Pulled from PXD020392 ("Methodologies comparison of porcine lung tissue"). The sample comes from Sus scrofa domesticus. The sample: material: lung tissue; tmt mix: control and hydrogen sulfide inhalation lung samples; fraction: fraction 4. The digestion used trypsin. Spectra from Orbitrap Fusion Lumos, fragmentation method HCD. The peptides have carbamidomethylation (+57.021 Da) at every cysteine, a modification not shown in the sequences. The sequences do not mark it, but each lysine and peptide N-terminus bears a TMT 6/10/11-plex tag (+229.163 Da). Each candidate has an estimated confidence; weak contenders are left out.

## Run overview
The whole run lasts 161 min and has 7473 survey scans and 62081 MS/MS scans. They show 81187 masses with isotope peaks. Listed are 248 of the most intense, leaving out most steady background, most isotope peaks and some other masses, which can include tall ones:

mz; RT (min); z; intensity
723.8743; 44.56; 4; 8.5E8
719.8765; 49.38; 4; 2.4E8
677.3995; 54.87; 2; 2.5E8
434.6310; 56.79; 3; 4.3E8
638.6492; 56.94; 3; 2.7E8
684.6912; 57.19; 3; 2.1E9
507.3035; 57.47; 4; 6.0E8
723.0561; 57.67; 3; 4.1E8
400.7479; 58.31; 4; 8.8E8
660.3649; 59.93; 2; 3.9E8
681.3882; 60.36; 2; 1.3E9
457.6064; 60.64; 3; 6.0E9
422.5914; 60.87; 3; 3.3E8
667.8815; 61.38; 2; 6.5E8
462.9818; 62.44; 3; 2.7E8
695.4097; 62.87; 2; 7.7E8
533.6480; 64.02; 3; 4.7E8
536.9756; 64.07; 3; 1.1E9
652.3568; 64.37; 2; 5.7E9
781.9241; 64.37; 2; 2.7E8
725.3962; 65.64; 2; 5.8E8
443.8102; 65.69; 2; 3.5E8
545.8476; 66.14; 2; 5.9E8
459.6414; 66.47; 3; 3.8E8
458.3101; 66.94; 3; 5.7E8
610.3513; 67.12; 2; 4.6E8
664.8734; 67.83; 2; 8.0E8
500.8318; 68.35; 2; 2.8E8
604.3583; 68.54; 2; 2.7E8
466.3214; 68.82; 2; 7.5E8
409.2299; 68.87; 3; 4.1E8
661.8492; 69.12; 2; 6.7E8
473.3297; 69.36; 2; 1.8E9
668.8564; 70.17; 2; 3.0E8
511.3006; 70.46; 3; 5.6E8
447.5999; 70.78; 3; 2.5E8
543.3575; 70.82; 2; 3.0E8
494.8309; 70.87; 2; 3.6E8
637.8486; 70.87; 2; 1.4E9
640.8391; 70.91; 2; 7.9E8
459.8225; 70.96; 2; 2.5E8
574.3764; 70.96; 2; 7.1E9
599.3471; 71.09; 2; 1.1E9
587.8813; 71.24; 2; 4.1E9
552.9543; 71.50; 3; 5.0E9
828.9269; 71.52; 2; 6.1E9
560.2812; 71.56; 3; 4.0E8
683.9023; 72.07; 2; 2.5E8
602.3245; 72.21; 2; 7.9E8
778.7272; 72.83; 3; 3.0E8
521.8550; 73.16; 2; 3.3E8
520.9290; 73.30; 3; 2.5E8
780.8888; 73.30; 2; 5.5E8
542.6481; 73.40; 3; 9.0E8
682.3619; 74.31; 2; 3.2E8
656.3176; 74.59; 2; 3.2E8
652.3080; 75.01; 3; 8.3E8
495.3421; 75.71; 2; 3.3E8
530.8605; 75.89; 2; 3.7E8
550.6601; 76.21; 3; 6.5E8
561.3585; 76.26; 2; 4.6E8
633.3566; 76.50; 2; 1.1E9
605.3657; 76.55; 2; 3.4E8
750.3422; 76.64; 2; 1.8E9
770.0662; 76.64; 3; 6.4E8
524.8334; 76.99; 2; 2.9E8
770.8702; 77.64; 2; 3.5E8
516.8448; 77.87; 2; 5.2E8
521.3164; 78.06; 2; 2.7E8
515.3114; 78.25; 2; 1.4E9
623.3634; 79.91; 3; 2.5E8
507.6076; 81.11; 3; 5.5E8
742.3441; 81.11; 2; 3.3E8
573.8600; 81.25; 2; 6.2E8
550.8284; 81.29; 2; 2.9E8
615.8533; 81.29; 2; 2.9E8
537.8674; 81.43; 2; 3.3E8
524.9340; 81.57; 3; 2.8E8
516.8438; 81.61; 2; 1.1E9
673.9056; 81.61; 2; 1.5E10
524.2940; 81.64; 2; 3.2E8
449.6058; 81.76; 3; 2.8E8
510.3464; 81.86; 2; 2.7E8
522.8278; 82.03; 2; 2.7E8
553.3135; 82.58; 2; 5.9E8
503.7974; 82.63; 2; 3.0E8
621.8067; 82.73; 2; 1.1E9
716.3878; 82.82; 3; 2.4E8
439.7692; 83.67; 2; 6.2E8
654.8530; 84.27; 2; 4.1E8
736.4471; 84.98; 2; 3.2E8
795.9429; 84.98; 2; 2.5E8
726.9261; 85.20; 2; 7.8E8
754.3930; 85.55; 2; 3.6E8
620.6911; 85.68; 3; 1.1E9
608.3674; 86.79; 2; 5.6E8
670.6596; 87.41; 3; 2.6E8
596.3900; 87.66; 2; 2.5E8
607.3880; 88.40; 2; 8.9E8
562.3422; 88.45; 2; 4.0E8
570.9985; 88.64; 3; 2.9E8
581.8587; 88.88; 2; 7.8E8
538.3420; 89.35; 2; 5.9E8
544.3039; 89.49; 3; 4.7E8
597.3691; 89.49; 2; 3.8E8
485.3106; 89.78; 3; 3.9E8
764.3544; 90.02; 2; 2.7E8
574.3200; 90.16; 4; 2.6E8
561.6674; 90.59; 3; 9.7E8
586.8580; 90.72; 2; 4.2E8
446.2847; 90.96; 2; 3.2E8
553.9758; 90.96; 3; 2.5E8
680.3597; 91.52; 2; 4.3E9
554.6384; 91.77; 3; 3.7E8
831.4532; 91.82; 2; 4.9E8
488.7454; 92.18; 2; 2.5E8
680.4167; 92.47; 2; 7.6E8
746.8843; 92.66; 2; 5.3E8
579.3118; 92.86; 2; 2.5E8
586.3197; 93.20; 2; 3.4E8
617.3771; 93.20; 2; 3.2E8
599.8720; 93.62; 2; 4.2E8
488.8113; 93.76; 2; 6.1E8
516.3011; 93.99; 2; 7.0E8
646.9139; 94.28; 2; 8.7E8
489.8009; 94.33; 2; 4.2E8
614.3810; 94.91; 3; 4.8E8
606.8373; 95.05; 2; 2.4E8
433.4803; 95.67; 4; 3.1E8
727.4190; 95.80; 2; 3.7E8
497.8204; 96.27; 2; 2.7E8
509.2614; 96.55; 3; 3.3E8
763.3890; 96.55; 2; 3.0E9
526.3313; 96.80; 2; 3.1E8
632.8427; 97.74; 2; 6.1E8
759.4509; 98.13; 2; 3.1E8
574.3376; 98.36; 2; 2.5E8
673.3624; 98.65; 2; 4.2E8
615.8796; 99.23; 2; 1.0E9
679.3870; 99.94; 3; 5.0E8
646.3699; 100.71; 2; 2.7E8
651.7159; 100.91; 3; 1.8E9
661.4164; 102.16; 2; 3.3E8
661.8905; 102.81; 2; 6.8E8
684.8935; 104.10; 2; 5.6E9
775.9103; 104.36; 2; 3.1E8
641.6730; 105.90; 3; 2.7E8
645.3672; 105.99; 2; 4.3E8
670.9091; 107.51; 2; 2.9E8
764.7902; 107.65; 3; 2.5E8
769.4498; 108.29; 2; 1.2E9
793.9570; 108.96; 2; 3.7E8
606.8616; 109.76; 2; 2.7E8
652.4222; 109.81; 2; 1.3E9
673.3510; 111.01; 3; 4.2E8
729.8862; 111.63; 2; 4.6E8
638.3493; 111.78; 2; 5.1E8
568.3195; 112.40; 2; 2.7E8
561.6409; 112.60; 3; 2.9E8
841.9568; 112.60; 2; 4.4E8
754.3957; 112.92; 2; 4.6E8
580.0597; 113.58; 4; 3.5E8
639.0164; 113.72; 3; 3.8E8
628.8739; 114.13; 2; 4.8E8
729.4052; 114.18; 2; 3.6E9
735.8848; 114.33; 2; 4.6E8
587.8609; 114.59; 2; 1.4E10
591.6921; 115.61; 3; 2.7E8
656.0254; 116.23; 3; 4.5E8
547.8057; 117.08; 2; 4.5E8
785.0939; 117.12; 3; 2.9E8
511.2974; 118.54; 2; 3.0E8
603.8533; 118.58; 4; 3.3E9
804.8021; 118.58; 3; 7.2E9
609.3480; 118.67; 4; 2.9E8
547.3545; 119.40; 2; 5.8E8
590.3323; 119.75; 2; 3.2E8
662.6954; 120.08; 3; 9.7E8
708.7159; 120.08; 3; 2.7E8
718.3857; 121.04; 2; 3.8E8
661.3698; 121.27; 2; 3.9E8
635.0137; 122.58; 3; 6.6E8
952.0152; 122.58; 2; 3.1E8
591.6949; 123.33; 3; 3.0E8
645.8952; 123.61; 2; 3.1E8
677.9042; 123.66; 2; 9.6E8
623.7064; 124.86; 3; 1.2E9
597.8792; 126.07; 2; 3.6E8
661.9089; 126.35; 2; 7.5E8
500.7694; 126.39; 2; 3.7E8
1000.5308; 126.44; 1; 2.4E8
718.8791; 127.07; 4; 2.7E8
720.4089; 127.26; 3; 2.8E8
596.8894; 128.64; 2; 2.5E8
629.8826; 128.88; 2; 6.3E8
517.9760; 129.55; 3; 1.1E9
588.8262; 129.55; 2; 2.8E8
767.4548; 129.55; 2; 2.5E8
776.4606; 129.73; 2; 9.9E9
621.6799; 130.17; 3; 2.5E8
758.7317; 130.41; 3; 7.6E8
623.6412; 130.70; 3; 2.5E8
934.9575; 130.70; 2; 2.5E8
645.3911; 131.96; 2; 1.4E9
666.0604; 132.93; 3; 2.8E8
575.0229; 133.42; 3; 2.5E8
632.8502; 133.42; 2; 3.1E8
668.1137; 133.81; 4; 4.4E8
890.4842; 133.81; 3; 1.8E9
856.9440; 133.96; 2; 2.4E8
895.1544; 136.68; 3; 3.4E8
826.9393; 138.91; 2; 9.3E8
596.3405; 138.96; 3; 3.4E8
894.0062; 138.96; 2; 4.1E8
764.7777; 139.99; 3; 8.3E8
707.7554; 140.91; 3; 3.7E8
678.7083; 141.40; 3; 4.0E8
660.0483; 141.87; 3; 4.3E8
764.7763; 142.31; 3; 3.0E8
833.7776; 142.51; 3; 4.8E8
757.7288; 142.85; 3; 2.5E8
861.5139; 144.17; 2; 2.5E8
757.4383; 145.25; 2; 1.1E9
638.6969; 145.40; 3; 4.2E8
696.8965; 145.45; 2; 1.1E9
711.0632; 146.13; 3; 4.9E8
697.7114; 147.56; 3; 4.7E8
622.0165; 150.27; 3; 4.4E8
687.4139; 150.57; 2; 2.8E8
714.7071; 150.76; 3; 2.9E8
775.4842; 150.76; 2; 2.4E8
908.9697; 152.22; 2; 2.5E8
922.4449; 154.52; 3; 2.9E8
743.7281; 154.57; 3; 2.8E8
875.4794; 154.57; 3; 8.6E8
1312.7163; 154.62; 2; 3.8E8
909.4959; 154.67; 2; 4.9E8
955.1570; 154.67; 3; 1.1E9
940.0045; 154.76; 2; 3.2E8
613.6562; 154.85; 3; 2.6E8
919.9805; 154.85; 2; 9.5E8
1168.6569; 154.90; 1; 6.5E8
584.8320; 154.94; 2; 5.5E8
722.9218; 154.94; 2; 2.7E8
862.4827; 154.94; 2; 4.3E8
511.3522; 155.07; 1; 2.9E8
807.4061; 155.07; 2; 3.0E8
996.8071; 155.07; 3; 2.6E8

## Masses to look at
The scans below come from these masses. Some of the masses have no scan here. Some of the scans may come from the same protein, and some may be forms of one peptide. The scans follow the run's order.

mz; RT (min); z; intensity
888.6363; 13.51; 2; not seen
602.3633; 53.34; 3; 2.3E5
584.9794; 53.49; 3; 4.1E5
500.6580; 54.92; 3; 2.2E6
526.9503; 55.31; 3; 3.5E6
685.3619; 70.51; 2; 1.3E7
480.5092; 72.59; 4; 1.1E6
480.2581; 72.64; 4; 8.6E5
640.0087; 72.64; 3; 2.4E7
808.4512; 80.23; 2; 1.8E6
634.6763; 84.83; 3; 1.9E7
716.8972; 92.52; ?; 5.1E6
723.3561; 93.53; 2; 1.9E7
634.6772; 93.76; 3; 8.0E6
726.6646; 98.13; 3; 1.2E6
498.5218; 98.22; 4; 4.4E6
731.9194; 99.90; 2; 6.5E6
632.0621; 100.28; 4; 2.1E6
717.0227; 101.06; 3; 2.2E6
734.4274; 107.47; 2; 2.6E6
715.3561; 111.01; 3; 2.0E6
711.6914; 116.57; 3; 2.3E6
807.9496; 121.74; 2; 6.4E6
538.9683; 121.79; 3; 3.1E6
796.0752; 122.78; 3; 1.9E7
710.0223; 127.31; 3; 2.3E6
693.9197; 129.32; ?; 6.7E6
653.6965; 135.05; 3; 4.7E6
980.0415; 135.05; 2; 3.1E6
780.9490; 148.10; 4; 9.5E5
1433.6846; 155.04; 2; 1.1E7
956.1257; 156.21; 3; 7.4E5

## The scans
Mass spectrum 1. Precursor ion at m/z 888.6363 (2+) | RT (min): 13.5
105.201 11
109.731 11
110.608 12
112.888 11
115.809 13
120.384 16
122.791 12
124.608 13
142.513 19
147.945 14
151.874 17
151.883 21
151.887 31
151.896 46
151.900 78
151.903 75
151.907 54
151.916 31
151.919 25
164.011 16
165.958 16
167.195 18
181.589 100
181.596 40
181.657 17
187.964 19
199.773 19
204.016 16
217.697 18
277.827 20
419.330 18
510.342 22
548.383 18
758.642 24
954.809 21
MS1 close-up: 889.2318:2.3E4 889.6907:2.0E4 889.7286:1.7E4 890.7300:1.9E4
Plausible peptides: unknown

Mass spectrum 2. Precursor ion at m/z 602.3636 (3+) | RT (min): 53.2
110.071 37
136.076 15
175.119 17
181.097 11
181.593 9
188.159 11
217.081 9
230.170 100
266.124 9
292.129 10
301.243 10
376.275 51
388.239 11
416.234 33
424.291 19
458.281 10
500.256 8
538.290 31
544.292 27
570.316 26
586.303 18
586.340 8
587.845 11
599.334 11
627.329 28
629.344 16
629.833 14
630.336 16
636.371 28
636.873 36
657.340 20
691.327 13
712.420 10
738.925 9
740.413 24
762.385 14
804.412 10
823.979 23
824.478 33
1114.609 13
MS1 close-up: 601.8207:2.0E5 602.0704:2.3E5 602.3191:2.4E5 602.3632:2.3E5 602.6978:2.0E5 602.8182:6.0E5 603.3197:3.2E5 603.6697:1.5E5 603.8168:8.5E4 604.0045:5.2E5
Plausible peptides: {"VEQTQAGEKK": "90%"}
Protein: Laminin subunit alpha-4 (A0A4X1V4N3)
Labelled peaks: 230.17 (tag ion), 301.24 (a(1)), 376.28 (y(1)), 458.28 (b(2)), 586.34 (b(3)), 738.93 (y(9)^2+)

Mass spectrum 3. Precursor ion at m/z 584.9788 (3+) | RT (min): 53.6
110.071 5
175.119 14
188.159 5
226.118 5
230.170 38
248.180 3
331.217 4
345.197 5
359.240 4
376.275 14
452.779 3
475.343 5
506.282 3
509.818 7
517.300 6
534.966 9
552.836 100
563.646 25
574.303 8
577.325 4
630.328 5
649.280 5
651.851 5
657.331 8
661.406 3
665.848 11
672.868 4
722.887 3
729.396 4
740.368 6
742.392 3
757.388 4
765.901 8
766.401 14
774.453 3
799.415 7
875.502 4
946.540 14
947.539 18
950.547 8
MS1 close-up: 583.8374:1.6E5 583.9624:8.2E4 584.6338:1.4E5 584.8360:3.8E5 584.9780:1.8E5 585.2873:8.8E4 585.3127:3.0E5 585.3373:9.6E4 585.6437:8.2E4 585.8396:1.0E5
Plausible peptides: {"DTKEEM[Oxidation]GELAR": "35%", "none of these": "65%"}
Protein: Unconventional myosin-XVIIIa (A0A8D1J2S8), if the peptide is right
Labelled peaks: 175.12 (y(1)), 230.17 (tag ion), 345.20 (b(1)), 359.24 (y(3)), 563.65 (prec-CH4SO^3+), 757.39 (y(7)-CH4SO)

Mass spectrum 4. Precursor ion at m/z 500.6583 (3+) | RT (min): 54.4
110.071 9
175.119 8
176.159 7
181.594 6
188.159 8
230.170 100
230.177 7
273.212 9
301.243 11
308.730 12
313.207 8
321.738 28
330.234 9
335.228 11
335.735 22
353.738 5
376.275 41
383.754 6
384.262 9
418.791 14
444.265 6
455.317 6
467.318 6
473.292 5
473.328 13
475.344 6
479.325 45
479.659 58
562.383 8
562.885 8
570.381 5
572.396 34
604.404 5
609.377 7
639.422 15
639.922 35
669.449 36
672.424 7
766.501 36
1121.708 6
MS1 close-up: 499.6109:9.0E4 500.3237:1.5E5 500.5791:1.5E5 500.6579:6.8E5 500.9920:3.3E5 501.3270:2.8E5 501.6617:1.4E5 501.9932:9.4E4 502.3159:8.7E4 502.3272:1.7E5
Plausible peptides: {"M[Oxidation]KPPPVK": "99%"}
Protein: Laminin subunit alpha-4 (A0A4X1V4N3)
Labelled peaks: 230.17 (tag ion), 335.23 (y(4)^2+), 376.28 (y(1)), 383.75 (y(5)^2+), 475.34 (y(2)), 479.33 (prec-CH4SO^3+), 479.66 (prec-CH4SO^3+ M+1), 562.38 (y(6)^2+), 562.89 (y(6)^2+ M+1), 572.40 (y(3)), 669.45 (y(4)), 766.50 (y(5))

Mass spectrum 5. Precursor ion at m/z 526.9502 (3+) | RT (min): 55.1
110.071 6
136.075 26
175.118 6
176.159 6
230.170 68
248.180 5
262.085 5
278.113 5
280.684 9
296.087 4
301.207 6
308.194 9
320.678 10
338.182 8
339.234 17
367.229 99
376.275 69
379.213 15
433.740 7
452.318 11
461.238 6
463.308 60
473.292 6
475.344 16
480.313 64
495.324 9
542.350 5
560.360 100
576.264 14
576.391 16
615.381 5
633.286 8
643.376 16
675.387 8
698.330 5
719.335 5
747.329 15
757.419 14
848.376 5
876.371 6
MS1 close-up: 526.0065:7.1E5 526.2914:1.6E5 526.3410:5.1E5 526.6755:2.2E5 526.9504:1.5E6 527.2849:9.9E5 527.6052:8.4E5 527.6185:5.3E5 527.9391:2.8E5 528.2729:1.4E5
Plausible peptides: {"HIYNM[Oxidation]DPSK": "99%"}
Protein: Laminin subunit alpha-4 (A0A4X1V4N3)
Labelled peaks: 110.07 (imm(H)), 136.08 (imm(Y)), 230.17 (tag ion), 262.09 (internal NM[Oxidation]), 278.11 (internal YN), 280.68 (y(3)^2+), 339.23 (a(1)), 367.23 (b(1)), 376.28 (y(1)), 379.21 (b(4)^2+), 452.32 (a(2)), 463.31 (y(2)), 480.31 (b(2)), 542.35 (y(3)-H2O), 560.36 (y(3)), 615.38 (a(3)), 643.38 (b(3)), 675.39 (y(4)), 757.42 (b(4))
Another precursor seems to contribute: ACDGNEETVK [z=3] - 461.24 (b(2)), 475.34 (y(2)), 576.26 (b(3)), 576.39 (y(3)), 633.29 (b(4)), 747.33 (b(5)), 876.37 (b(6))

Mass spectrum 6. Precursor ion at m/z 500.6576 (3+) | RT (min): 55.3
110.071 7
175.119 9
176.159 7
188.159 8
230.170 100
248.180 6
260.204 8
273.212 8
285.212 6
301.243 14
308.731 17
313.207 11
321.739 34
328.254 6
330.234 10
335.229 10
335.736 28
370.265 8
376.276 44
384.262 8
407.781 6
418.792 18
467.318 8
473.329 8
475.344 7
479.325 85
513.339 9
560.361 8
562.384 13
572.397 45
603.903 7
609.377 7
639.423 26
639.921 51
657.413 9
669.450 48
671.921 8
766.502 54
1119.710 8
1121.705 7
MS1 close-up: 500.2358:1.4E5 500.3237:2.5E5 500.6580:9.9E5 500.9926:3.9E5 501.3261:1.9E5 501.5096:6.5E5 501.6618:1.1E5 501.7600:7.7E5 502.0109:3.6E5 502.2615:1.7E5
Same precursor as scan 4. Shared peaks include that scan's y(1), y(2), y(3), y(4), y(4)^2+, y(5) and y(6)^2+.
Plausible peptides: {"M[Oxidation]KPPPVK": "99%"}
Protein: Laminin subunit alpha-4 (A0A4X1V4N3)
Labelled peaks: 230.17 (tag ion), 335.23 (y(4)^2+), 376.28 (y(1)), 475.34 (y(2)), 479.33 (prec-CH4SO^3+), 562.38 (y(6)^2+), 572.40 (y(3)), 669.45 (y(4)), 766.50 (y(5))

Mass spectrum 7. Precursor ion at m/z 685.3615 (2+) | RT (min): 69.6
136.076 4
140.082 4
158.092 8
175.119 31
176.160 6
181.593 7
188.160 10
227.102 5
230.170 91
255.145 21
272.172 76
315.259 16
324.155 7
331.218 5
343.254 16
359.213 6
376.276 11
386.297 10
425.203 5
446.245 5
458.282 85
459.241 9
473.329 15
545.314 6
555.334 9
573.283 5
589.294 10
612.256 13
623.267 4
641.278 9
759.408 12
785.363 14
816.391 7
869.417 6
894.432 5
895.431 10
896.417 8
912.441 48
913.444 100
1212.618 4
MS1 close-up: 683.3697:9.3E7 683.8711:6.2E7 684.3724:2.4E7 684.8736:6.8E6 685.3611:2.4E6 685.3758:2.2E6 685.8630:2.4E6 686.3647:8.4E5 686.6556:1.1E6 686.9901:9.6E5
Plausible peptides: {"LDPPETSEPR": "99%"}
Protein: Laminin subunit alpha-4 (A0A4X1V4N3)
Labelled peaks: 158.09 (y(1)-NH3), 175.12 (y(1)), 227.10 (internal PE), 230.17 (tag ion), 255.15 (y(2)-NH3), 272.17 (y(2)), 315.26 (a(1)), 324.16 (internal PPE), 343.25 (b(1)), 425.20 (internal PPET), 458.28 (b(2)), 555.33 (b(3)), 589.29 (y(5)), 641.28 (internal PPETSE), 894.43 (y(8)-H2O), 912.44 (y(8))

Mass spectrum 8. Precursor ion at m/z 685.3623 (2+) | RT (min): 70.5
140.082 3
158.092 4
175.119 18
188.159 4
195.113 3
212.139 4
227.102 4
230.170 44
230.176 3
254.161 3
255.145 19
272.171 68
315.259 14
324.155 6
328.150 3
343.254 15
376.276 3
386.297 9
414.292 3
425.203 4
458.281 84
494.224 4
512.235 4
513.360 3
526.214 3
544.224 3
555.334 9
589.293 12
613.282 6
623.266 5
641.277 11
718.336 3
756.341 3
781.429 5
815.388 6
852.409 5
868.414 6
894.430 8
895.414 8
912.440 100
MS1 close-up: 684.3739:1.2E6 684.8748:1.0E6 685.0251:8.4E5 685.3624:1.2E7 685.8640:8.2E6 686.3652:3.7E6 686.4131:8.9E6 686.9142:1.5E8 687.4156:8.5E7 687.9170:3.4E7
The same precursor as scan 7. The peaks in common include scan 7's b(1), b(2), b(3), y(1), y(2), y(5) and y(8).
Plausible peptides: {"LDPPETSEPR": "99%"}
Protein: Laminin subunit alpha-4 (A0A4X1V4N3)
Labelled peaks: 158.09 (y(1)-NH3), 175.12 (y(1)), 195.11 (internal PP), 227.10 (internal PE), 230.17 (tag ion), 254.16 (y(2)-H2O), 255.15 (y(2)-NH3), 272.17 (y(2)), 315.26 (a(1)), 324.16 (internal PPE), 328.15 (internal PET), 343.25 (b(1)), 425.20 (internal PPET), 458.28 (b(2)), 512.24 (internal PPETS), 544.22 (internal PETSE), 555.33 (b(3)), 589.29 (y(5)), 641.28 (internal PPETSE), 718.34 (y(6)), 781.43 (b(5)), 815.39 (y(7)), 894.43 (y(8)-H2O), 895.41 (y(8)-NH3), 912.44 (y(8))

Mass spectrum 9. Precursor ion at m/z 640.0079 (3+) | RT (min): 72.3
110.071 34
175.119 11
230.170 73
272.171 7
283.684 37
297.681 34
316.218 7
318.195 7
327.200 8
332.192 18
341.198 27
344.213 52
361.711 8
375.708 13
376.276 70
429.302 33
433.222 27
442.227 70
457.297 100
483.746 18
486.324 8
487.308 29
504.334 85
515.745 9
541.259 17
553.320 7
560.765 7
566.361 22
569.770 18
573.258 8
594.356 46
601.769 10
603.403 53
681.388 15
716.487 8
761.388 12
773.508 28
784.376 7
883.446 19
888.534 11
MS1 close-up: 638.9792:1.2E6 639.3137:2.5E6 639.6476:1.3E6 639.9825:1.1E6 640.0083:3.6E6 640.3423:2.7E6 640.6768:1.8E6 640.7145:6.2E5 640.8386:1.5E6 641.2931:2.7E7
Plausible peptides: {"NLHSSDM[Oxidation]N[Deamidated]GLVQK": "99%"}
Protein: Laminin subunit alpha-4 (A0A4X1V4N3)
Labelled peaks: 110.07 (imm(H)), 230.17 (tag ion), 297.68 (b(3)^2+), 316.22 (a(1)), 332.19 (b(4)-H2O^2+), 341.20 (b(4)^2+), 344.21 (b(1)), 375.71 (b(5)-H2O^2+), 376.28 (y(1)), 429.30 (a(2)), 433.22 (b(6)-H2O^2+), 442.23 (b(6)^2+), 457.30 (b(2)), 486.32 (y(2)-H2O), 487.31 (y(2)-NH3), 504.33 (y(2)), 515.75 (b(7)^2+), 566.36 (a(3)), 573.26 (b(8)^2+), 594.36 (b(3)), 601.77 (b(9)^2+), 603.40 (y(3)), 681.39 (b(4)), 716.49 (y(4)), 773.51 (y(5)), 883.45 (b(6)), 888.53 (y(6))

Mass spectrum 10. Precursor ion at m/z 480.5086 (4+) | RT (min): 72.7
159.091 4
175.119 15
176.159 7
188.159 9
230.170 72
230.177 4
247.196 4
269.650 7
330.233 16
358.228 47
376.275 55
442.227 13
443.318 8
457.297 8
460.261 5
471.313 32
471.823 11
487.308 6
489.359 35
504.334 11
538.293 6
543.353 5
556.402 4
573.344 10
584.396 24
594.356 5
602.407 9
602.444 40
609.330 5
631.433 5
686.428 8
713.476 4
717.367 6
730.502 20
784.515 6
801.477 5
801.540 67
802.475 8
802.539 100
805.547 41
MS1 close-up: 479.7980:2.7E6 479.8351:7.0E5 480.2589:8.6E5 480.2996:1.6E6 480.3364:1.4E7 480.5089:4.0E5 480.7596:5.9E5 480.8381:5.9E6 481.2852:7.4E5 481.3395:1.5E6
Plausible peptides: {"NLHSSDM[Oxidation]N[Deamidated]GLVQK via the M+1 peak": "35%", "none of these": "65%"}
Protein: Laminin subunit alpha-4 (A0A4X1V4N3), if the peptide is right
Labelled peaks: 230.17 (tag ion), 376.28 (y(1)), 442.23 (b(6)^2+), 457.30 (b(2)), 487.31 (y(2)-NH3), 504.33 (y(2)), 594.36 (b(3))

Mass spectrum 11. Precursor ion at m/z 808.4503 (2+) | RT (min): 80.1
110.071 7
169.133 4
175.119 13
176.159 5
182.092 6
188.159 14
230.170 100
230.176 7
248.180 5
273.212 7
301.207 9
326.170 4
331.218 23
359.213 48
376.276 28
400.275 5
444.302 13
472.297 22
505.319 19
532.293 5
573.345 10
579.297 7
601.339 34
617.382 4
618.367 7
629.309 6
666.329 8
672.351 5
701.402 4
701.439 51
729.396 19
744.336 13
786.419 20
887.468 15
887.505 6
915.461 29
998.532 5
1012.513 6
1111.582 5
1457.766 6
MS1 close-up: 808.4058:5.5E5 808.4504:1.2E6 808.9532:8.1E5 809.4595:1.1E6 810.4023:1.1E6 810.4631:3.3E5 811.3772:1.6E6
Plausible peptides: {"ELEQGEPVEK": "99%"}
Protein: PH domain-containing protein (A0A4X1UEJ1)
Labelled peaks: 230.17 (tag ion), 326.17 (internal EPV), 331.22 (a(1)), 359.21 (b(1)), 376.28 (y(1)), 444.30 (a(2)), 472.30 (b(2)), 505.32 (y(2)), 573.35 (a(3)), 601.34 (b(3)), 701.40 (a(4)), 701.44 (y(4)), 729.40 (b(4)), 786.42 (b(5)), 887.47 (a(6)), 887.51 (y(6)), 915.46 (b(6)), 998.53 (y(7)-NH3), 1012.51 (b(7)), 1111.58 (b(8))

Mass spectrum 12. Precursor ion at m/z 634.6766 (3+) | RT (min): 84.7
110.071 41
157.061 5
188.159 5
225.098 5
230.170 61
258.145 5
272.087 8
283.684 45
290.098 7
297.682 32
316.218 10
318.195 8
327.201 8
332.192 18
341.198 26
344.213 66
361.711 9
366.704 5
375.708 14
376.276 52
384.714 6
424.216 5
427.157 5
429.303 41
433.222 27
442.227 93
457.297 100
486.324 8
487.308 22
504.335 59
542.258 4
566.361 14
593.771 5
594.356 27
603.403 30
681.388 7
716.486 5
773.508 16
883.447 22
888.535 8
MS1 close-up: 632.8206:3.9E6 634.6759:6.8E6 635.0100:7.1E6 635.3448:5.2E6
Relative to scan 9, this peptide measures about 15.99 Da lighter. The peaks in common include that scan's b(6), b(6)^2+, y(1), y(2), y(3), y(4), y(5) and y(6). Shifted by that mass, divided by the ion's charge: scan 9's b(9)^2+ to 593.77.
Plausible peptides: {"NLHSSDMN[Deamidated]GLVQK": "99%"}
Protein: Laminin subunit alpha-4 (A0A4X1V4N3)
Labelled peaks: 110.07 (imm(H)), 225.10 (internal HS), 230.17 (tag ion), 272.09 (internal SSD-H2O), 290.10 (internal SSD), 297.68 (b(3)^2+), 316.22 (a(1)), 332.19 (b(4)-H2O^2+), 341.20 (b(4)^2+), 344.21 (b(1)), 375.71 (b(5)-H2O^2+), 376.28 (y(1)), 384.71 (b(5)^2+), 427.16 (internal HSSD), 429.30 (a(2)), 433.22 (b(6)-H2O^2+), 442.23 (b(6)^2+), 457.30 (b(2)), 486.32 (y(2)-H2O), 487.31 (y(2)-NH3), 504.34 (y(2)), 566.36 (a(3)), 593.77 (b(9)^2+), 594.36 (b(3)), 603.40 (y(3)), 681.39 (b(4)), 716.49 (y(4)), 773.51 (y(5)), 883.45 (b(6)), 888.54 (y(6))

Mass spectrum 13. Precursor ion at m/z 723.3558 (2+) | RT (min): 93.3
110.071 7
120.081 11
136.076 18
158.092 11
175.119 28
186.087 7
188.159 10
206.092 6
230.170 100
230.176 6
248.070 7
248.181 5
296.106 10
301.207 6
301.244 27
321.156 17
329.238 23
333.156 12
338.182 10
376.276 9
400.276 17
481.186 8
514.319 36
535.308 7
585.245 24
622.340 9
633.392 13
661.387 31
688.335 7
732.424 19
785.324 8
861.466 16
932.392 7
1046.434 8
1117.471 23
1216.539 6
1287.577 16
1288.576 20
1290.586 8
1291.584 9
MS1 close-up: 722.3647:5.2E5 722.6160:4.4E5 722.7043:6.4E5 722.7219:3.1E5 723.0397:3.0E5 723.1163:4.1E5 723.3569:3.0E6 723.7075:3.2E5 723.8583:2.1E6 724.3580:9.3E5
Plausible peptides: {"VANFAESCYR": "99%"}
Protein: Laminin subunit alpha-4 (A0A4X1V4N3)
Labelled peaks: 120.08 (imm(F)), 136.08 (imm(Y)), 158.09 (y(1)-NH3), 175.12 (y(1)), 186.09 (internal AN), 230.17 (tag ion), 248.07 (internal SC), 301.24 (a(1)), 321.16 (y(2)-NH3), 329.24 (b(1)), 333.16 (internal ANF), 338.18 (y(2)), 400.28 (b(2)), 481.19 (y(3)-NH3), 514.32 (b(3)), 585.25 (y(4)), 633.39 (a(4)), 661.39 (b(4)), 732.42 (b(5)), 785.32 (y(6)), 861.47 (b(6)), 932.39 (y(7)), 1046.43 (y(8)), 1117.47 (y(9))

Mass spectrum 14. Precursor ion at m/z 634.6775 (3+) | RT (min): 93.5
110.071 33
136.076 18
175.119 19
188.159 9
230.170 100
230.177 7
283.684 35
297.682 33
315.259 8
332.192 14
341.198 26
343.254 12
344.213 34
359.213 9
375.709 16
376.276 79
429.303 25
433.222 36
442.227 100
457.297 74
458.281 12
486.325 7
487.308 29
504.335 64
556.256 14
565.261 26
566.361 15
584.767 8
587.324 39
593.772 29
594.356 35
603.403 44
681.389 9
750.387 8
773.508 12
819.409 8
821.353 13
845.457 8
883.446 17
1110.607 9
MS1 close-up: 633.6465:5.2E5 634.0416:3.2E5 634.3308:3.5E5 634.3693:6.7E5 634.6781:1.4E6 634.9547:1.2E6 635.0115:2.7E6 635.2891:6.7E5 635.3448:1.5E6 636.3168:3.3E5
Same precursor as scan 12, but 9 min later. The peaks in common include that scan's b(4)^2+, b(6), b(6)^2+, b(9)^2+, y(1), y(2), y(3) and y(5).
Plausible peptides: {"NLHSSDMN[Deamidated]GLVQK": "95%"}
Protein: Laminin subunit alpha-4 (A0A4X1V4N3)
Labelled peaks: 110.07 (imm(H)), 230.17 (tag ion), 297.68 (b(3)^2+), 332.19 (b(4)-H2O^2+), 341.20 (b(4)^2+), 344.21 (b(1)), 375.71 (b(5)-H2O^2+), 376.28 (y(1)), 429.30 (a(2)), 433.22 (b(6)-H2O^2+), 442.23 (b(6)^2+), 457.30 (b(2)), 486.33 (y(2)-H2O), 487.31 (y(2)-NH3), 504.34 (y(2)), 556.26 (b(8)-H2O^2+), 565.26 (b(8)^2+), 566.36 (a(3)), 584.77 (b(9)-H2O^2+), 593.77 (b(9)^2+), 594.36 (b(3)), 603.40 (y(3)), 681.39 (b(4)), 773.51 (y(5)), 883.45 (b(6))

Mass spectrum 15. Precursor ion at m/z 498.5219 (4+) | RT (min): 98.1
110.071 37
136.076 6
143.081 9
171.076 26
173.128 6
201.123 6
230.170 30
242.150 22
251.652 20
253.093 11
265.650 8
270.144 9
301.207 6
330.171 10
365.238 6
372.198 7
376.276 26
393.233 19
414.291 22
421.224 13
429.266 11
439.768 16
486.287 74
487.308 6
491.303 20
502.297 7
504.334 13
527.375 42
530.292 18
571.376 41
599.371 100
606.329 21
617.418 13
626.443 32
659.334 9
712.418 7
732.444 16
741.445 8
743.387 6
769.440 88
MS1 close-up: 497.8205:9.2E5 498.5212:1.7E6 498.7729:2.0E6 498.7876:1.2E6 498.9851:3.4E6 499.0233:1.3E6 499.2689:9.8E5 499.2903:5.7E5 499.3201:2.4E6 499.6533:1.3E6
Plausible peptides: {"YHEISIIYHN[Deamidated]DK": "99%"}
Protein: Laminin subunit alpha-4 (A0A4X1V4N3)
Labelled peaks: 110.07 (imm(H)), 136.08 (imm(Y)), 230.17 (tag ion), 265.65 (b(2)^2+), 330.17 (b(3)^2+), 365.24 (a(1)), 372.20 (y(4)^2+), 376.28 (y(1)), 393.23 (b(1)), 421.22 (b(5)-H2O^2+), 491.30 (y(2)), 502.30 (a(2)), 530.29 (b(2)), 606.33 (y(3)), 659.33 (b(3)), 743.39 (y(4))

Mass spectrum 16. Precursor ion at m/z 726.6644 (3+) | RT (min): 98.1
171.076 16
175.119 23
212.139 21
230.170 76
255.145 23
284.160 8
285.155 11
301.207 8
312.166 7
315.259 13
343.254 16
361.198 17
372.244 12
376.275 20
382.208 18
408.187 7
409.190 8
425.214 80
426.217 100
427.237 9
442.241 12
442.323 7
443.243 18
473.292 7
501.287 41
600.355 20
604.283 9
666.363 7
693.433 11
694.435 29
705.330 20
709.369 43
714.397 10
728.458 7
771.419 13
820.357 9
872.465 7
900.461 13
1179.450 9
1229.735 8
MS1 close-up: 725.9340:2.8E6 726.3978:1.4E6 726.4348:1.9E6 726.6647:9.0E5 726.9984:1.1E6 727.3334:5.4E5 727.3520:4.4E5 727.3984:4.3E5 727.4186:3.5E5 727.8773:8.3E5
Plausible peptides: {"AAEVNGEVDDEDTGGEWR": "99%"}
Protein: Unconventional myosin-XVIIIa (A0A8D1J2S8)
Labelled peaks: 175.12 (y(1)), 230.17 (tag ion), 301.21 (b(1)), 361.20 (y(2)), 372.24 (b(2)), 473.29 (a(3)), 501.29 (b(3)), 600.36 (b(4)), 604.28 (y(5)), 705.33 (y(6)), 714.40 (b(5)), 771.42 (b(6)), 820.36 (y(7)), 872.47 (a(7)), 900.46 (b(7)), 1179.45 (y(10))

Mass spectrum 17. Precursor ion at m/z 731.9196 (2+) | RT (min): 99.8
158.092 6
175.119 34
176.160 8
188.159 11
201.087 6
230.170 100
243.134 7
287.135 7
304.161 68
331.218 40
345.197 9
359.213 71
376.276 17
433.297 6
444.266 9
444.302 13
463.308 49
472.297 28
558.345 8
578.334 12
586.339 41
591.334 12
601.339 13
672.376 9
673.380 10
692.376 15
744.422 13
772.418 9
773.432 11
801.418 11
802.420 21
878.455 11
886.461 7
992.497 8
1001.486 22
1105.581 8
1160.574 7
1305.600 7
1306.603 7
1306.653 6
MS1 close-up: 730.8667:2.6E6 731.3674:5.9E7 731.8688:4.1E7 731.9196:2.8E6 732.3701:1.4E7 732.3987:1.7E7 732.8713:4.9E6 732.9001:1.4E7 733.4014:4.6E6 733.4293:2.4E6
Plausible peptides: {"DVFVPQDGK": "80%", "none of these": "20%"}
Protein: Cysteine--tRNA ligase, cytoplasmic (A0A8D0Y4U7), if the peptide is right
Labelled peaks: 230.17 (tag ion), 345.20 (b(1)), 376.28 (y(1)), 433.30 (y(2)), 444.27 (b(2)), 591.33 (b(3)), 773.43 (y(5))
Another precursor seems to contribute: ELNWNDSK [z=2] - 463.31 (y(2)), 472.30 (b(2)), 578.33 (y(3)), 586.34 (b(3)), 692.38 (y(4)), 772.42 (b(4)), 878.46 (y(5)), 886.46 (b(5)), 992.50 (y(6)), 1001.49 (b(6)), 1105.58 (y(7))

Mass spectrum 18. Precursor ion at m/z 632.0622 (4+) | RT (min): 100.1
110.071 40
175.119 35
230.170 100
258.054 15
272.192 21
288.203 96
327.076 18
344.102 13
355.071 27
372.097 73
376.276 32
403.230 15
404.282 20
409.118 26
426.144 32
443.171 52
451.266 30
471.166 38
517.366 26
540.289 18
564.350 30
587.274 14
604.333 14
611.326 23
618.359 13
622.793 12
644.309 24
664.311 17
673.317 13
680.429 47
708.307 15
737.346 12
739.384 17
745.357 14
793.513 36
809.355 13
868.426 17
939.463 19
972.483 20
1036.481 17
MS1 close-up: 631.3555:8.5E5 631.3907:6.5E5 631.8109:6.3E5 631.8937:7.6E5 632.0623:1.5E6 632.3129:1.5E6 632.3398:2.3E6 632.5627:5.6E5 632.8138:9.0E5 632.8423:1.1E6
Plausible peptides: {"ESM[Oxidation]DTINHATQLAEQAHDLR": "99%"}
Protein: Laminin subunit alpha-4 (A0A4X1V4N3)
Labelled peaks: 110.07 (imm(H)), 175.12 (y(1)), 230.17 (tag ion), 288.20 (y(2)), 403.23 (y(3)), 540.29 (y(4)), 587.27 (b(8)^2+), 611.33 (y(5)), 622.79 (b(9)^2+), 644.31 (b(4)-CH4SO), 664.31 (b(10)-H2O^2+), 673.32 (b(10)^2+), 708.31 (b(4)), 737.35 (b(11)^2+), 739.38 (y(6)), 745.36 (b(5)-CH4SO), 809.36 (b(5)), 868.43 (y(7)), 939.46 (y(8)), 972.48 (b(7)-CH4SO), 1036.48 (b(7))

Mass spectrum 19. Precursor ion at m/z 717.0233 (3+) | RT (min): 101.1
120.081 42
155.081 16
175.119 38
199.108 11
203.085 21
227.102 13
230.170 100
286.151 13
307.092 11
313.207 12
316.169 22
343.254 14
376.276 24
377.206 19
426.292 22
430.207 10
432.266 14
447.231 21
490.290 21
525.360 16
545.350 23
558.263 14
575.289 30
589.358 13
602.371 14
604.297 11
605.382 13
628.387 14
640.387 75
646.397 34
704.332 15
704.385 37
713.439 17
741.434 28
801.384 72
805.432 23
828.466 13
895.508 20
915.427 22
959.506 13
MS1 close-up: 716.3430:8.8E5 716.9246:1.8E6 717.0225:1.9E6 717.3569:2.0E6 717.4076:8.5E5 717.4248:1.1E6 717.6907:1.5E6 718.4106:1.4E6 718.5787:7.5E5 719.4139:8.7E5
Plausible peptides: {"M[Oxidation]IVDTPGFQNPEQGGSAR": "99%"}
Protein: Unconventional myosin-XVIIIa (A0A8D1J2S8)
Labelled peaks: 120.08 (imm(F)), 155.08 (internal PG), 175.12 (y(1)), 199.11 (internal TP), 227.10 (internal PE), 230.17 (tag ion), 377.21 (b(1)), 426.29 (b(2)-CH4SO), 430.21 (y(5)-NH3), 447.23 (y(5)), 490.29 (b(2)), 525.36 (b(3)-CH4SO), 558.26 (y(6)-NH3), 575.29 (y(6)), 589.36 (b(3)), 640.39 (b(4)-CH4SO), 704.33 (y(7)), 704.39 (b(4)), 741.43 (b(5)-CH4SO), 801.38 (y(8)), 805.43 (b(5)), 895.51 (b(7)-CH4SO), 915.43 (y(9)), 959.51 (b(7))

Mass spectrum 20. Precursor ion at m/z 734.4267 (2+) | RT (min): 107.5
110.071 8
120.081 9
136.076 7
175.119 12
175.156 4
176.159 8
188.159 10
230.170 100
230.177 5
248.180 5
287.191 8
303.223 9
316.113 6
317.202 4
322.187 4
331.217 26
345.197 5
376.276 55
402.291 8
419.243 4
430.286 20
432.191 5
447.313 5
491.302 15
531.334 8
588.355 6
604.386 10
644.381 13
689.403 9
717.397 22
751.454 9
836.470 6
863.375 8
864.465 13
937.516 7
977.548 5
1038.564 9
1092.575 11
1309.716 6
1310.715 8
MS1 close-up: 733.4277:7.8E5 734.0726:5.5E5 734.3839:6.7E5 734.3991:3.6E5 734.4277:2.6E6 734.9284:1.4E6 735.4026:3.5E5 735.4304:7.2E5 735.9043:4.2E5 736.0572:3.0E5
Plausible peptides: {"TVTGEFIDK": "99%"}
Protein: Immunoglobulin superfamily member 3 (A0A8D1F273)
Labelled peaks: 120.08 (imm(F)), 230.17 (tag ion), 303.22 (a(1)), 331.22 (b(1)), 376.28 (y(1)), 402.29 (a(2)), 430.29 (b(2)), 491.30 (y(2)), 531.33 (b(3)), 588.36 (b(4)), 604.39 (y(3)), 689.40 (a(5)), 717.40 (b(5)), 751.45 (y(4)), 836.47 (a(6)), 864.47 (b(6)), 937.52 (y(6)), 977.55 (b(7)), 1038.56 (y(7)), 1092.58 (b(8))

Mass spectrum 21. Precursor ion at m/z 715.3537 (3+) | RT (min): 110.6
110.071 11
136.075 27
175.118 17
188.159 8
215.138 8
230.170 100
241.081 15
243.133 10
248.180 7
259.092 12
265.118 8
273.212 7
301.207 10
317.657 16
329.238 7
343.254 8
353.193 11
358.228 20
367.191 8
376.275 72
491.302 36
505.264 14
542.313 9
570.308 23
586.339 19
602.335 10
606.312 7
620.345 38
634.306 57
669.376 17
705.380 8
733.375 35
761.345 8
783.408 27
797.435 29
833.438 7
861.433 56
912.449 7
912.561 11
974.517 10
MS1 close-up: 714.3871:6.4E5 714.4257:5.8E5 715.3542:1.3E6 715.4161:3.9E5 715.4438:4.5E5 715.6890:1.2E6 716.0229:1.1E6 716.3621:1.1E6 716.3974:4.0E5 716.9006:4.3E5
Plausible peptides: {"QM[Oxidation]EVQLEEEYEDK": "99%"}
Protein: Unconventional myosin-XVIIIa (A0A8D1J2S8)
Labelled peaks: 136.08 (imm(Y)), 215.14 (internal LE-CO), 230.17 (tag ion), 241.08 (internal EE-H2O), 243.13 (internal LE), 259.09 (internal EE), 358.23 (b(1)), 376.28 (y(1)), 491.30 (y(2)), 505.26 (b(2)), 570.31 (b(3)-CH4SO), 602.34 (y(3)-H2O), 606.31 (a(3)), 620.35 (y(3)), 634.31 (b(3)), 669.38 (b(4)-CH4SO), 705.38 (a(4)), 733.38 (b(4)), 783.41 (y(4)), 797.44 (b(5)-CH4SO), 833.44 (a(5)), 861.43 (b(5)), 912.45 (y(5)), 974.52 (b(6))

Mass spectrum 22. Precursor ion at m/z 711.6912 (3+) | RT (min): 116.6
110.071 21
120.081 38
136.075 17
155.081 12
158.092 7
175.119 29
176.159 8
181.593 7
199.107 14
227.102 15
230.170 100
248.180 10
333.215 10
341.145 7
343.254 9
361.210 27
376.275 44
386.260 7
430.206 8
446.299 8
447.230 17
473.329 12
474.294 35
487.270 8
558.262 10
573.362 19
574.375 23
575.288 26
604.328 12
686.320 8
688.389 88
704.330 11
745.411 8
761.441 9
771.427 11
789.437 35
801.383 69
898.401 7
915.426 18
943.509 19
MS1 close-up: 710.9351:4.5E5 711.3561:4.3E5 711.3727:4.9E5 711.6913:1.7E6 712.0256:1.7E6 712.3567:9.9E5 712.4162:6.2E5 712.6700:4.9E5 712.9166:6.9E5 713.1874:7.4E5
Against scan 19, the neutral mass is about 16.00 Da lighter. The peaks in common include scan 19's y(1), y(5), y(6), y(7), y(8) and y(9). Moved by the same mass: that scan's b(1) to 361.21, b(2) to 474.29, b(3) to 573.36, b(4) to 688.39, b(5) to 789.44.
Plausible peptides: {"MIVDTPGFQNPEQGGSAR": "99%"}
Protein: Unconventional myosin-XVIIIa (A0A8D1J2S8)
Labelled peaks: 120.08 (imm(F)), 155.08 (internal PG), 158.09 (y(1)-NH3), 175.12 (y(1)), 199.11 (internal TP), 227.10 (internal PE), 230.17 (tag ion), 333.22 (a(1)), 341.15 (internal NPE), 361.21 (b(1)), 430.21 (y(5)-NH3), 446.30 (a(2)), 447.23 (y(5)), 474.29 (b(2)), 558.26 (y(6)-NH3), 573.36 (b(3)), 575.29 (y(6)), 686.32 (y(7)-H2O), 688.39 (b(4)), 704.33 (y(7)), 761.44 (a(5)), 771.43 (b(5)-H2O), 789.44 (b(5)), 801.38 (y(8)), 898.40 (y(9)-NH3), 915.43 (y(9)), 943.51 (b(7))

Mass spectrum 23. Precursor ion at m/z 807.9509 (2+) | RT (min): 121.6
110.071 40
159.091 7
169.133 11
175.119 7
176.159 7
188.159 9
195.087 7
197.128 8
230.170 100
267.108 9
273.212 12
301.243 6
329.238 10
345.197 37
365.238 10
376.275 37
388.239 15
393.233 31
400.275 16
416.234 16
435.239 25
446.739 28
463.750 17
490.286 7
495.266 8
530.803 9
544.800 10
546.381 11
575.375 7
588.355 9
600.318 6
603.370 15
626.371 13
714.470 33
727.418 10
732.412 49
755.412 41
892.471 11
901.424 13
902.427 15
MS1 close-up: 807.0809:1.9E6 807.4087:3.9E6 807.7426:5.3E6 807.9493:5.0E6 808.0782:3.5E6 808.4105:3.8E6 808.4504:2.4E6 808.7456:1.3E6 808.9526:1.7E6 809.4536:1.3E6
Plausible peptides: {"DAPSWDPAGLK": "99%"}
Protein: Laminin subunit alpha-4 (A0A4X1V4N3)
Labelled peaks: 159.09 (imm(W)), 230.17 (tag ion), 345.20 (b(1)), 376.28 (y(1)), 388.24 (a(2)), 416.23 (b(2)), 546.38 (y(3)), 600.32 (b(4)), 714.47 (y(5)), 901.42 (b(6)), 902.43 (b(6) M+1)

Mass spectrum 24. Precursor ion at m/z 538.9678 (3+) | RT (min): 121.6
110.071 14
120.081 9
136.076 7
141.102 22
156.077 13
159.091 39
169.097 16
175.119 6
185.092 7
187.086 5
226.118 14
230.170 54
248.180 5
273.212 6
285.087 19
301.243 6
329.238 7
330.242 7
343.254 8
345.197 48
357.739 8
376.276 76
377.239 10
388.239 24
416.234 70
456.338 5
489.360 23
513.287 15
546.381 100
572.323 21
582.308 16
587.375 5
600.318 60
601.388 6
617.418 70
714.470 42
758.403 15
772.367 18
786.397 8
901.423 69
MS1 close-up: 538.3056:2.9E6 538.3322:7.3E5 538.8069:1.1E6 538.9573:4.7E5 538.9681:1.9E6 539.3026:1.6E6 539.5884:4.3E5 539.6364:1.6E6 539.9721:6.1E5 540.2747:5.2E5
The same neutral mass as scan 23, at another charge and at about the same time. Recurring here: that scan's b(1), b(2), b(4), b(6), y(1), y(3) and y(5).
Plausible peptides: {"DAPSWDPAGLK": "99%"}
Protein: Laminin subunit alpha-4 (A0A4X1V4N3)
Labelled peaks: 141.10 (internal AP-CO), 159.09 (imm(W)), 169.10 (internal AP), 185.09 (internal PS), 226.12 (internal PAG), 230.17 (tag ion), 345.20 (b(1)), 357.74 (y(5)^2+), 376.28 (y(1)), 388.24 (a(2)), 416.23 (b(2)), 489.36 (y(2)), 513.29 (b(3)), 546.38 (y(3)), 572.32 (a(4)), 582.31 (b(4)-H2O), 600.32 (b(4)), 617.42 (y(4)), 714.47 (y(5)), 758.40 (a(5)), 786.40 (b(5)), 901.42 (b(6))

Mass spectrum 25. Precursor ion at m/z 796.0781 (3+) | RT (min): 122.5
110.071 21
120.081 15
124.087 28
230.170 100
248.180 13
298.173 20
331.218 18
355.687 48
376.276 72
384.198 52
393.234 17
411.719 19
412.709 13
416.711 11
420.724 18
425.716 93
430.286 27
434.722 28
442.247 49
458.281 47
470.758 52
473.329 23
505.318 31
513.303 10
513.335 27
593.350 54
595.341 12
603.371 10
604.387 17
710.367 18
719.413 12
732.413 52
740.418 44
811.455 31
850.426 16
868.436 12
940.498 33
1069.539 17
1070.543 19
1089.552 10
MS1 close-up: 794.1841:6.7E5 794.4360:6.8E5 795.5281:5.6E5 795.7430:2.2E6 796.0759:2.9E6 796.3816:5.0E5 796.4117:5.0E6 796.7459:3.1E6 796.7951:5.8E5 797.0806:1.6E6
Plausible peptides: {"LDHDGTILDVDEDDVEK": "90%"}
Protein: Unconventional myosin-XVIIIa (A0A8D1J2S8)
Labelled peaks: 110.07 (imm(H)), 230.17 (tag ion), 298.17 (b(3)^2+), 355.69 (b(4)^2+), 376.28 (y(1)), 384.20 (b(5)^2+), 425.72 (b(6)-H2O^2+), 430.29 (a(2)), 434.72 (b(6)^2+), 458.28 (b(2)), 505.32 (y(2)), 595.34 (b(3)), 604.39 (y(3)), 710.37 (b(4)), 719.41 (y(4)), 850.43 (b(6)-H2O), 868.44 (b(6))

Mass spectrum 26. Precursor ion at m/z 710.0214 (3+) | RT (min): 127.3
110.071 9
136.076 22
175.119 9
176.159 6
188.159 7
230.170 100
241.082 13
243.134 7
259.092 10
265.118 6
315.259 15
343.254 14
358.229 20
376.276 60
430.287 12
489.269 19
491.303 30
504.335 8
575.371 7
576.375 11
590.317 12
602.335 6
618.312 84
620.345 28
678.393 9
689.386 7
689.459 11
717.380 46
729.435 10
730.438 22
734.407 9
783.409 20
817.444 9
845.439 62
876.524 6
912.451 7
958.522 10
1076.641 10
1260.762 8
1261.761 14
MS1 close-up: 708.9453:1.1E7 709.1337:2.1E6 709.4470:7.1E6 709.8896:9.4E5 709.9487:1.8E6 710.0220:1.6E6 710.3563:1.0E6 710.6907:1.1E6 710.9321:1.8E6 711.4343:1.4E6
Relative to scan 21, this peptide measures about 16.00 Da lighter. The peaks in common include that scan's b(1), y(1), y(2), y(3), y(4) and y(5). Shifted by that mass: scan 21's b(2) to 489.27, b(3) to 618.31, b(4) to 717.38, b(5) to 845.44, b(6) to 958.52.
Plausible peptides: {"QMEVQLEEEYEDK": "99%"}
Protein: Unconventional myosin-XVIIIa (A0A8D1J2S8)
Labelled peaks: 136.08 (imm(Y)), 230.17 (tag ion), 241.08 (internal EE-H2O), 243.13 (internal LE), 259.09 (internal EE), 358.23 (b(1)), 376.28 (y(1)), 489.27 (b(2)), 491.30 (y(2)), 590.32 (a(3)), 602.34 (y(3)-H2O), 618.31 (b(3)), 620.35 (y(3)), 689.39 (a(4)), 717.38 (b(4)), 783.41 (y(4)), 817.44 (a(5)), 845.44 (b(5)), 912.45 (y(5)), 958.52 (b(6))

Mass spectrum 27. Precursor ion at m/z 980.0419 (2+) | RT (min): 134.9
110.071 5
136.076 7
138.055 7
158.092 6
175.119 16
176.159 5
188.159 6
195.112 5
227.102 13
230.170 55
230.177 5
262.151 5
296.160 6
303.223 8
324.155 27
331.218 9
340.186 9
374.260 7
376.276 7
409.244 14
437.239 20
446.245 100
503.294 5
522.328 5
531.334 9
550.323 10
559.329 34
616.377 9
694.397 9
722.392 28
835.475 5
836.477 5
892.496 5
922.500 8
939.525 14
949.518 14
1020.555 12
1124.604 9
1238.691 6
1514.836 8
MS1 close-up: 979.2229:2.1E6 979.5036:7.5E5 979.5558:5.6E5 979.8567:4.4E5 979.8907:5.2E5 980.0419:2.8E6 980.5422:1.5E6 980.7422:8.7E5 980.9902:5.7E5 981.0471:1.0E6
Plausible peptides: {"TDIYIGGAPPEILQSR": "99%"}
Protein: Laminin subunit alpha-4 (A0A4X1V4N3)
Labelled peaks: 136.08 (imm(Y)), 158.09 (y(1)-NH3), 175.12 (y(1)), 195.11 (internal PP), 227.10 (internal PE), 230.17 (tag ion), 262.15 (y(2)), 303.22 (a(1)), 324.16 (internal PPE), 331.22 (b(1)), 340.19 (internal PEI), 437.24 (internal PPEI), 446.25 (b(2)), 503.29 (y(4)), 531.33 (a(3)), 550.32 (internal PPEIL), 559.33 (b(3)), 616.38 (y(5)), 694.40 (a(4)), 722.39 (b(4)), 835.48 (b(5)), 836.48 (b(5) M+1), 892.50 (b(6)), 922.50 (y(8)-NH3), 939.53 (y(8)), 949.52 (b(7)), 1020.56 (b(8)), 1124.60 (y(11))

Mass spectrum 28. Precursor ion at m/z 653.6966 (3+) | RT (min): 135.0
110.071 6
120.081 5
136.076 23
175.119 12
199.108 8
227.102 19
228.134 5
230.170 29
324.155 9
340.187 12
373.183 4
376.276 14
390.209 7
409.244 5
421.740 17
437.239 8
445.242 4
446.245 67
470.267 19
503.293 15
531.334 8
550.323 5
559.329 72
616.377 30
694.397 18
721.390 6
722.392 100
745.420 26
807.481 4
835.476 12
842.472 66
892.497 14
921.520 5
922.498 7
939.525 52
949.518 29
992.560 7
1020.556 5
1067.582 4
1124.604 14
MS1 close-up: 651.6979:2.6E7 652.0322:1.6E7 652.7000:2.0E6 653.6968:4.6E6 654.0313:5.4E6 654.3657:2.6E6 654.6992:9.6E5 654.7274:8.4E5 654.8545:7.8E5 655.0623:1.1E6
The same neutral mass as scan 27, at another charge and at about the same time. Recurring here: scan 27's b(6), b(7), b(8), y(1), y(4), y(5), y(8) and y(11).
Plausible peptides: {"TDIYIGGAPPEILQSR": "99%"}
Protein: Laminin subunit alpha-4 (A0A4X1V4N3)
Labelled peaks: 136.08 (imm(Y)), 175.12 (y(1)), 199.11 (internal PE-CO), 227.10 (internal PE), 228.13 (internal IGG), 230.17 (tag ion), 324.16 (internal PPE), 340.19 (internal PEI), 373.18 (y(3)-NH3), 390.21 (y(3)), 421.74 (y(7)^2+), 437.24 (internal PPEI), 446.25 (b(2)), 470.27 (y(8)^2+), 503.29 (y(4)), 531.33 (a(3)), 550.32 (internal PPEIL), 559.33 (b(3)), 616.38 (y(5)), 694.40 (a(4)), 722.39 (b(4)), 745.42 (y(6)), 807.48 (a(5)), 835.48 (b(5)), 842.47 (y(7)), 892.50 (b(6)), 921.52 (y(8)-H2O), 922.50 (y(8)-NH3), 939.53 (y(8)), 949.52 (b(7)), 992.56 (y(9)-H2O), 1020.56 (b(8)), 1067.58 (y(10)), 1124.60 (y(11))

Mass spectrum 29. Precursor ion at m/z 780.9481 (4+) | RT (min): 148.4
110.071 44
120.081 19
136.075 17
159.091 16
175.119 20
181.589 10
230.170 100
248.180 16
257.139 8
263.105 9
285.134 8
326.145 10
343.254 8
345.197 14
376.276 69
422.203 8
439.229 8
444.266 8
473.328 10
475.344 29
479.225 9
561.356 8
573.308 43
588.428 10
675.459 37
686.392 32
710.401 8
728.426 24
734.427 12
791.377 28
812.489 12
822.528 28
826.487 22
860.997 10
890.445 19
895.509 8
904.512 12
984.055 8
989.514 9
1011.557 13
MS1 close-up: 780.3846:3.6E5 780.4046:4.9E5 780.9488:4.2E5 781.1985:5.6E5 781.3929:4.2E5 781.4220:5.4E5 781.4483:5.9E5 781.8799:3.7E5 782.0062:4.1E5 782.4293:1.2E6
Plausible peptides: {"DVEIPLDSKPVS[Dehydrated]SWPAHFSIVK": "70%", "DVEIPLDSKPVSS[Dehydrated]WPAHFSIVK": "15%"}
The site of the modification is ambiguous.
Protein: Laminin subunit alpha-4 (A0A4X1V4N3)
Labelled peaks for the leading candidate: 110.07 (imm(H)), 120.08 (imm(F)), 159.09 (imm(W)), 230.17 (tag ion), 257.14 (internal HF-CO), 285.13 (internal HF), 345.20 (b(1)), 376.28 (y(1)), 444.27 (b(2)), 475.34 (y(2)), 573.31 (b(3)), 588.43 (y(3)), 675.46 (y(4)), 686.39 (b(4)), 728.43 (b(9)^2+), 822.53 (y(5)), 826.49 (b(11)^2+), 861.00 (b(12)^2+), 895.51 (b(13)-H2O^2+), 904.51 (b(13)^2+), 1011.56 (b(7))

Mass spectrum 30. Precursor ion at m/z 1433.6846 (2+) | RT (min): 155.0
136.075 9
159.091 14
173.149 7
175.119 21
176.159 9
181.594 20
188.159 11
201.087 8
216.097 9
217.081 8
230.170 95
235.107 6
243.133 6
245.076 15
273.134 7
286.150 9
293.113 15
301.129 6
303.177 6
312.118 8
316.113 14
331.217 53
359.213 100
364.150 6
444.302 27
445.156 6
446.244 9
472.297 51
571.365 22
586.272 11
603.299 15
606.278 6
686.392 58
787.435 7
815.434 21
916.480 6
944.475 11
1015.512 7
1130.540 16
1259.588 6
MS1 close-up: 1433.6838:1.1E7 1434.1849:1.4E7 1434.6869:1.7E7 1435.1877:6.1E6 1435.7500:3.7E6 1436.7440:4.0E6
Plausible peptides: {"ELVDEEADEAYELLSQAENWQR": "99%"}
Protein: Laminin subunit alpha-4 (A0A4X1V4N3)
Labelled peaks: 136.08 (imm(Y)), 159.09 (imm(W)), 175.12 (y(1)), 201.09 (internal EA), 216.10 (internal SQ), 217.08 (internal DE-CO), 230.17 (tag ion), 235.11 (internal AY), 243.13 (internal EL), 245.08 (internal DE), 273.13 (internal NW-CO), 286.15 (y(2)-NH3), 293.11 (internal YE), 301.13 (internal NW), 303.18 (y(2)), 316.11 (internal EAD), 331.22 (a(1)), 359.21 (b(1)), 364.15 (internal EAY), 444.30 (a(2)), 445.16 (internal DEEA), 472.30 (b(2)), 571.37 (b(3)), 586.27 (y(4)-NH3), 603.30 (y(4)), 686.39 (b(4)), 787.44 (a(5)), 815.43 (b(5)), 916.48 (a(6)), 944.48 (b(6)), 1015.51 (b(7)), 1130.54 (b(8)), 1259.59 (b(9))

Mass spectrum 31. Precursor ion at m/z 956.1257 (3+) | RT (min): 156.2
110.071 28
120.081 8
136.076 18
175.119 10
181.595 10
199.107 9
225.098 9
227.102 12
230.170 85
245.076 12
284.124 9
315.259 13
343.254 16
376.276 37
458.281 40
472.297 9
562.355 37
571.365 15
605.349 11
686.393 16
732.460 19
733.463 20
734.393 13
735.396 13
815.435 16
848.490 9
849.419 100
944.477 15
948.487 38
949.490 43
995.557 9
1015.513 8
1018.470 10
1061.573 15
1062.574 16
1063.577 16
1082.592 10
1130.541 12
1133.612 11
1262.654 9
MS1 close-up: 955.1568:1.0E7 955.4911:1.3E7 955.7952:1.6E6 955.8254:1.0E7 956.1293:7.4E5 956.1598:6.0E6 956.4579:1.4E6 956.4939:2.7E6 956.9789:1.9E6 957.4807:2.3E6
Same neutral mass as scan 30, in a different charge state. The peaks in common include that scan's b(2), b(3), b(4), b(5), b(6), b(7), b(8) and y(1).
Plausible peptides: {"ELVDEEADEAYELLSQAENWQR": "90%"}
Protein: Laminin subunit alpha-4 (A0A4X1V4N3)
Labelled peaks: 136.08 (imm(Y)), 175.12 (y(1)), 230.17 (tag ion), 472.30 (b(2)), 571.37 (b(3)), 686.39 (b(4)), 815.44 (b(5)), 944.48 (b(6)), 1015.51 (b(7)), 1018.47 (y(8)), 1130.54 (b(8))
Another precursor seems to contribute: IDFEDVIAEPEGTHSFDGIWK [z=3] - 376.28 (y(1)), 458.28 (b(2)), 562.36 (y(2)), 605.35 (b(3)), 732.46 (y(4)), 734.39 (b(4)), 849.42 (b(5)), 948.49 (b(6)), 1061.57 (b(7))

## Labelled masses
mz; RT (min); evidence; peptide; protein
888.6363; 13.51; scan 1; not assigned; -
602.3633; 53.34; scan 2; VEQTQAGEKK; Laminin subunit alpha-4 (A0A4X1V4N3)
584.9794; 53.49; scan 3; DTKEEM[Oxidation]GELAR (only a guess); Unconventional myosin-XVIIIa (A0A8D1J2S8), if the peptide is right
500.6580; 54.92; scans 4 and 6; M[Oxidation]KPPPVK; Laminin subunit alpha-4 (A0A4X1V4N3)
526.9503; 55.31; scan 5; HIYNM[Oxidation]DPSK; Laminin subunit alpha-4 (A0A4X1V4N3)
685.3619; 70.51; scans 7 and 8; LDPPETSEPR; Laminin subunit alpha-4 (A0A4X1V4N3)
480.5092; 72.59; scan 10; NLHSSDM[Oxidation]N[Deamidated]GLVQK via the M+1 peak (only a guess); Laminin subunit alpha-4 (A0A4X1V4N3), if the peptide is right
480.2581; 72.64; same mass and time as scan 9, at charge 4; NLHSSDM[Oxidation]N[Deamidated]GLVQK; Laminin subunit alpha-4 (A0A4X1V4N3)
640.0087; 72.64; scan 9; NLHSSDM[Oxidation]N[Deamidated]GLVQK; Laminin subunit alpha-4 (A0A4X1V4N3)
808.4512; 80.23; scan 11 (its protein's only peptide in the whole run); ELEQGEPVEK; PH domain-containing protein (A0A4X1UEJ1) (rests on one peptide)
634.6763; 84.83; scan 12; NLHSSDMN[Deamidated]GLVQK; Laminin subunit alpha-4 (A0A4X1V4N3)
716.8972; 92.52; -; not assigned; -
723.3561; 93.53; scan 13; VANFAESCYR; Laminin subunit alpha-4 (A0A4X1V4N3)
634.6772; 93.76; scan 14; NLHSSDMN[Deamidated]GLVQK; Laminin subunit alpha-4 (A0A4X1V4N3)
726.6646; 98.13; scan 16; AAEVNGEVDDEDTGGEWR; Unconventional myosin-XVIIIa (A0A8D1J2S8)
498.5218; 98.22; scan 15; YHEISIIYHN[Deamidated]DK; Laminin subunit alpha-4 (A0A4X1V4N3)
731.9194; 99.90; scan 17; DVFVPQDGK (uncertain); Cysteine--tRNA ligase, cytoplasmic (A0A8D0Y4U7), if the peptide is right
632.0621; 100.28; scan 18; ESM[Oxidation]DTINHATQLAEQAHDLR; Laminin subunit alpha-4 (A0A4X1V4N3)
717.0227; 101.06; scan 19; M[Oxidation]IVDTPGFQNPEQGGSAR; Unconventional myosin-XVIIIa (A0A8D1J2S8)
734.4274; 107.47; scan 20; TVTGEFIDK; Immunoglobulin superfamily member 3 (A0A8D1F273)
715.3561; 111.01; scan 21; QM[Oxidation]EVQLEEEYEDK; Unconventional myosin-XVIIIa (A0A8D1J2S8)
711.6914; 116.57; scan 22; MIVDTPGFQNPEQGGSAR; Unconventional myosin-XVIIIa (A0A8D1J2S8)
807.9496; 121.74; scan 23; DAPSWDPAGLK; Laminin subunit alpha-4 (A0A4X1V4N3)
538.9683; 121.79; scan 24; DAPSWDPAGLK; Laminin subunit alpha-4 (A0A4X1V4N3)
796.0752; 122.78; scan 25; LDHDGTILDVDEDDVEK; Unconventional myosin-XVIIIa (A0A8D1J2S8)
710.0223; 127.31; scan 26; QMEVQLEEEYEDK; Unconventional myosin-XVIIIa (A0A8D1J2S8)
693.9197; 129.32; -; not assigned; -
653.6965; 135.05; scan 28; TDIYIGGAPPEILQSR; Laminin subunit alpha-4 (A0A4X1V4N3)
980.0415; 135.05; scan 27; TDIYIGGAPPEILQSR; Laminin subunit alpha-4 (A0A4X1V4N3)
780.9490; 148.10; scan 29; DVEIPLDSKPVS[Dehydrated]SWPAHFSIVK (site uncertain); Laminin subunit alpha-4 (A0A4X1V4N3)
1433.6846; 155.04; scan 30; ELVDEEADEAYELLSQAENWQR; Laminin subunit alpha-4 (A0A4X1V4N3)
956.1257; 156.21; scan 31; ELVDEEADEAYELLSQAENWQR; Laminin subunit alpha-4 (A0A4X1V4N3)

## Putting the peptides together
- Scans 2, 4, 5, 6, 7, 8, 9, 12, 13, 14, 15, 18, 23, 24, 27, 28, 29, 30 and 31: 12 peptides of Laminin subunit alpha-4 (A0A4X1V4N3). These scans cover residues 45-54, 139-148, 373-392, 441-462, 607-619, 865-871, 915-936, 1024-1032, 1137-1148, 1172-1187, 1344-1353 and 1436-1446 of its 1824 residues. Scan 10 may belong here too.
- Scans 16, 19, 21, 22, 25 and 26: 4 peptides of Unconventional myosin-XVIIIa (A0A8D1J2S8). These scans cover residues 382-398, 782-799, 1351-1368 and 1606-1618 of its 2427 residues. Scan 3 may belong here too.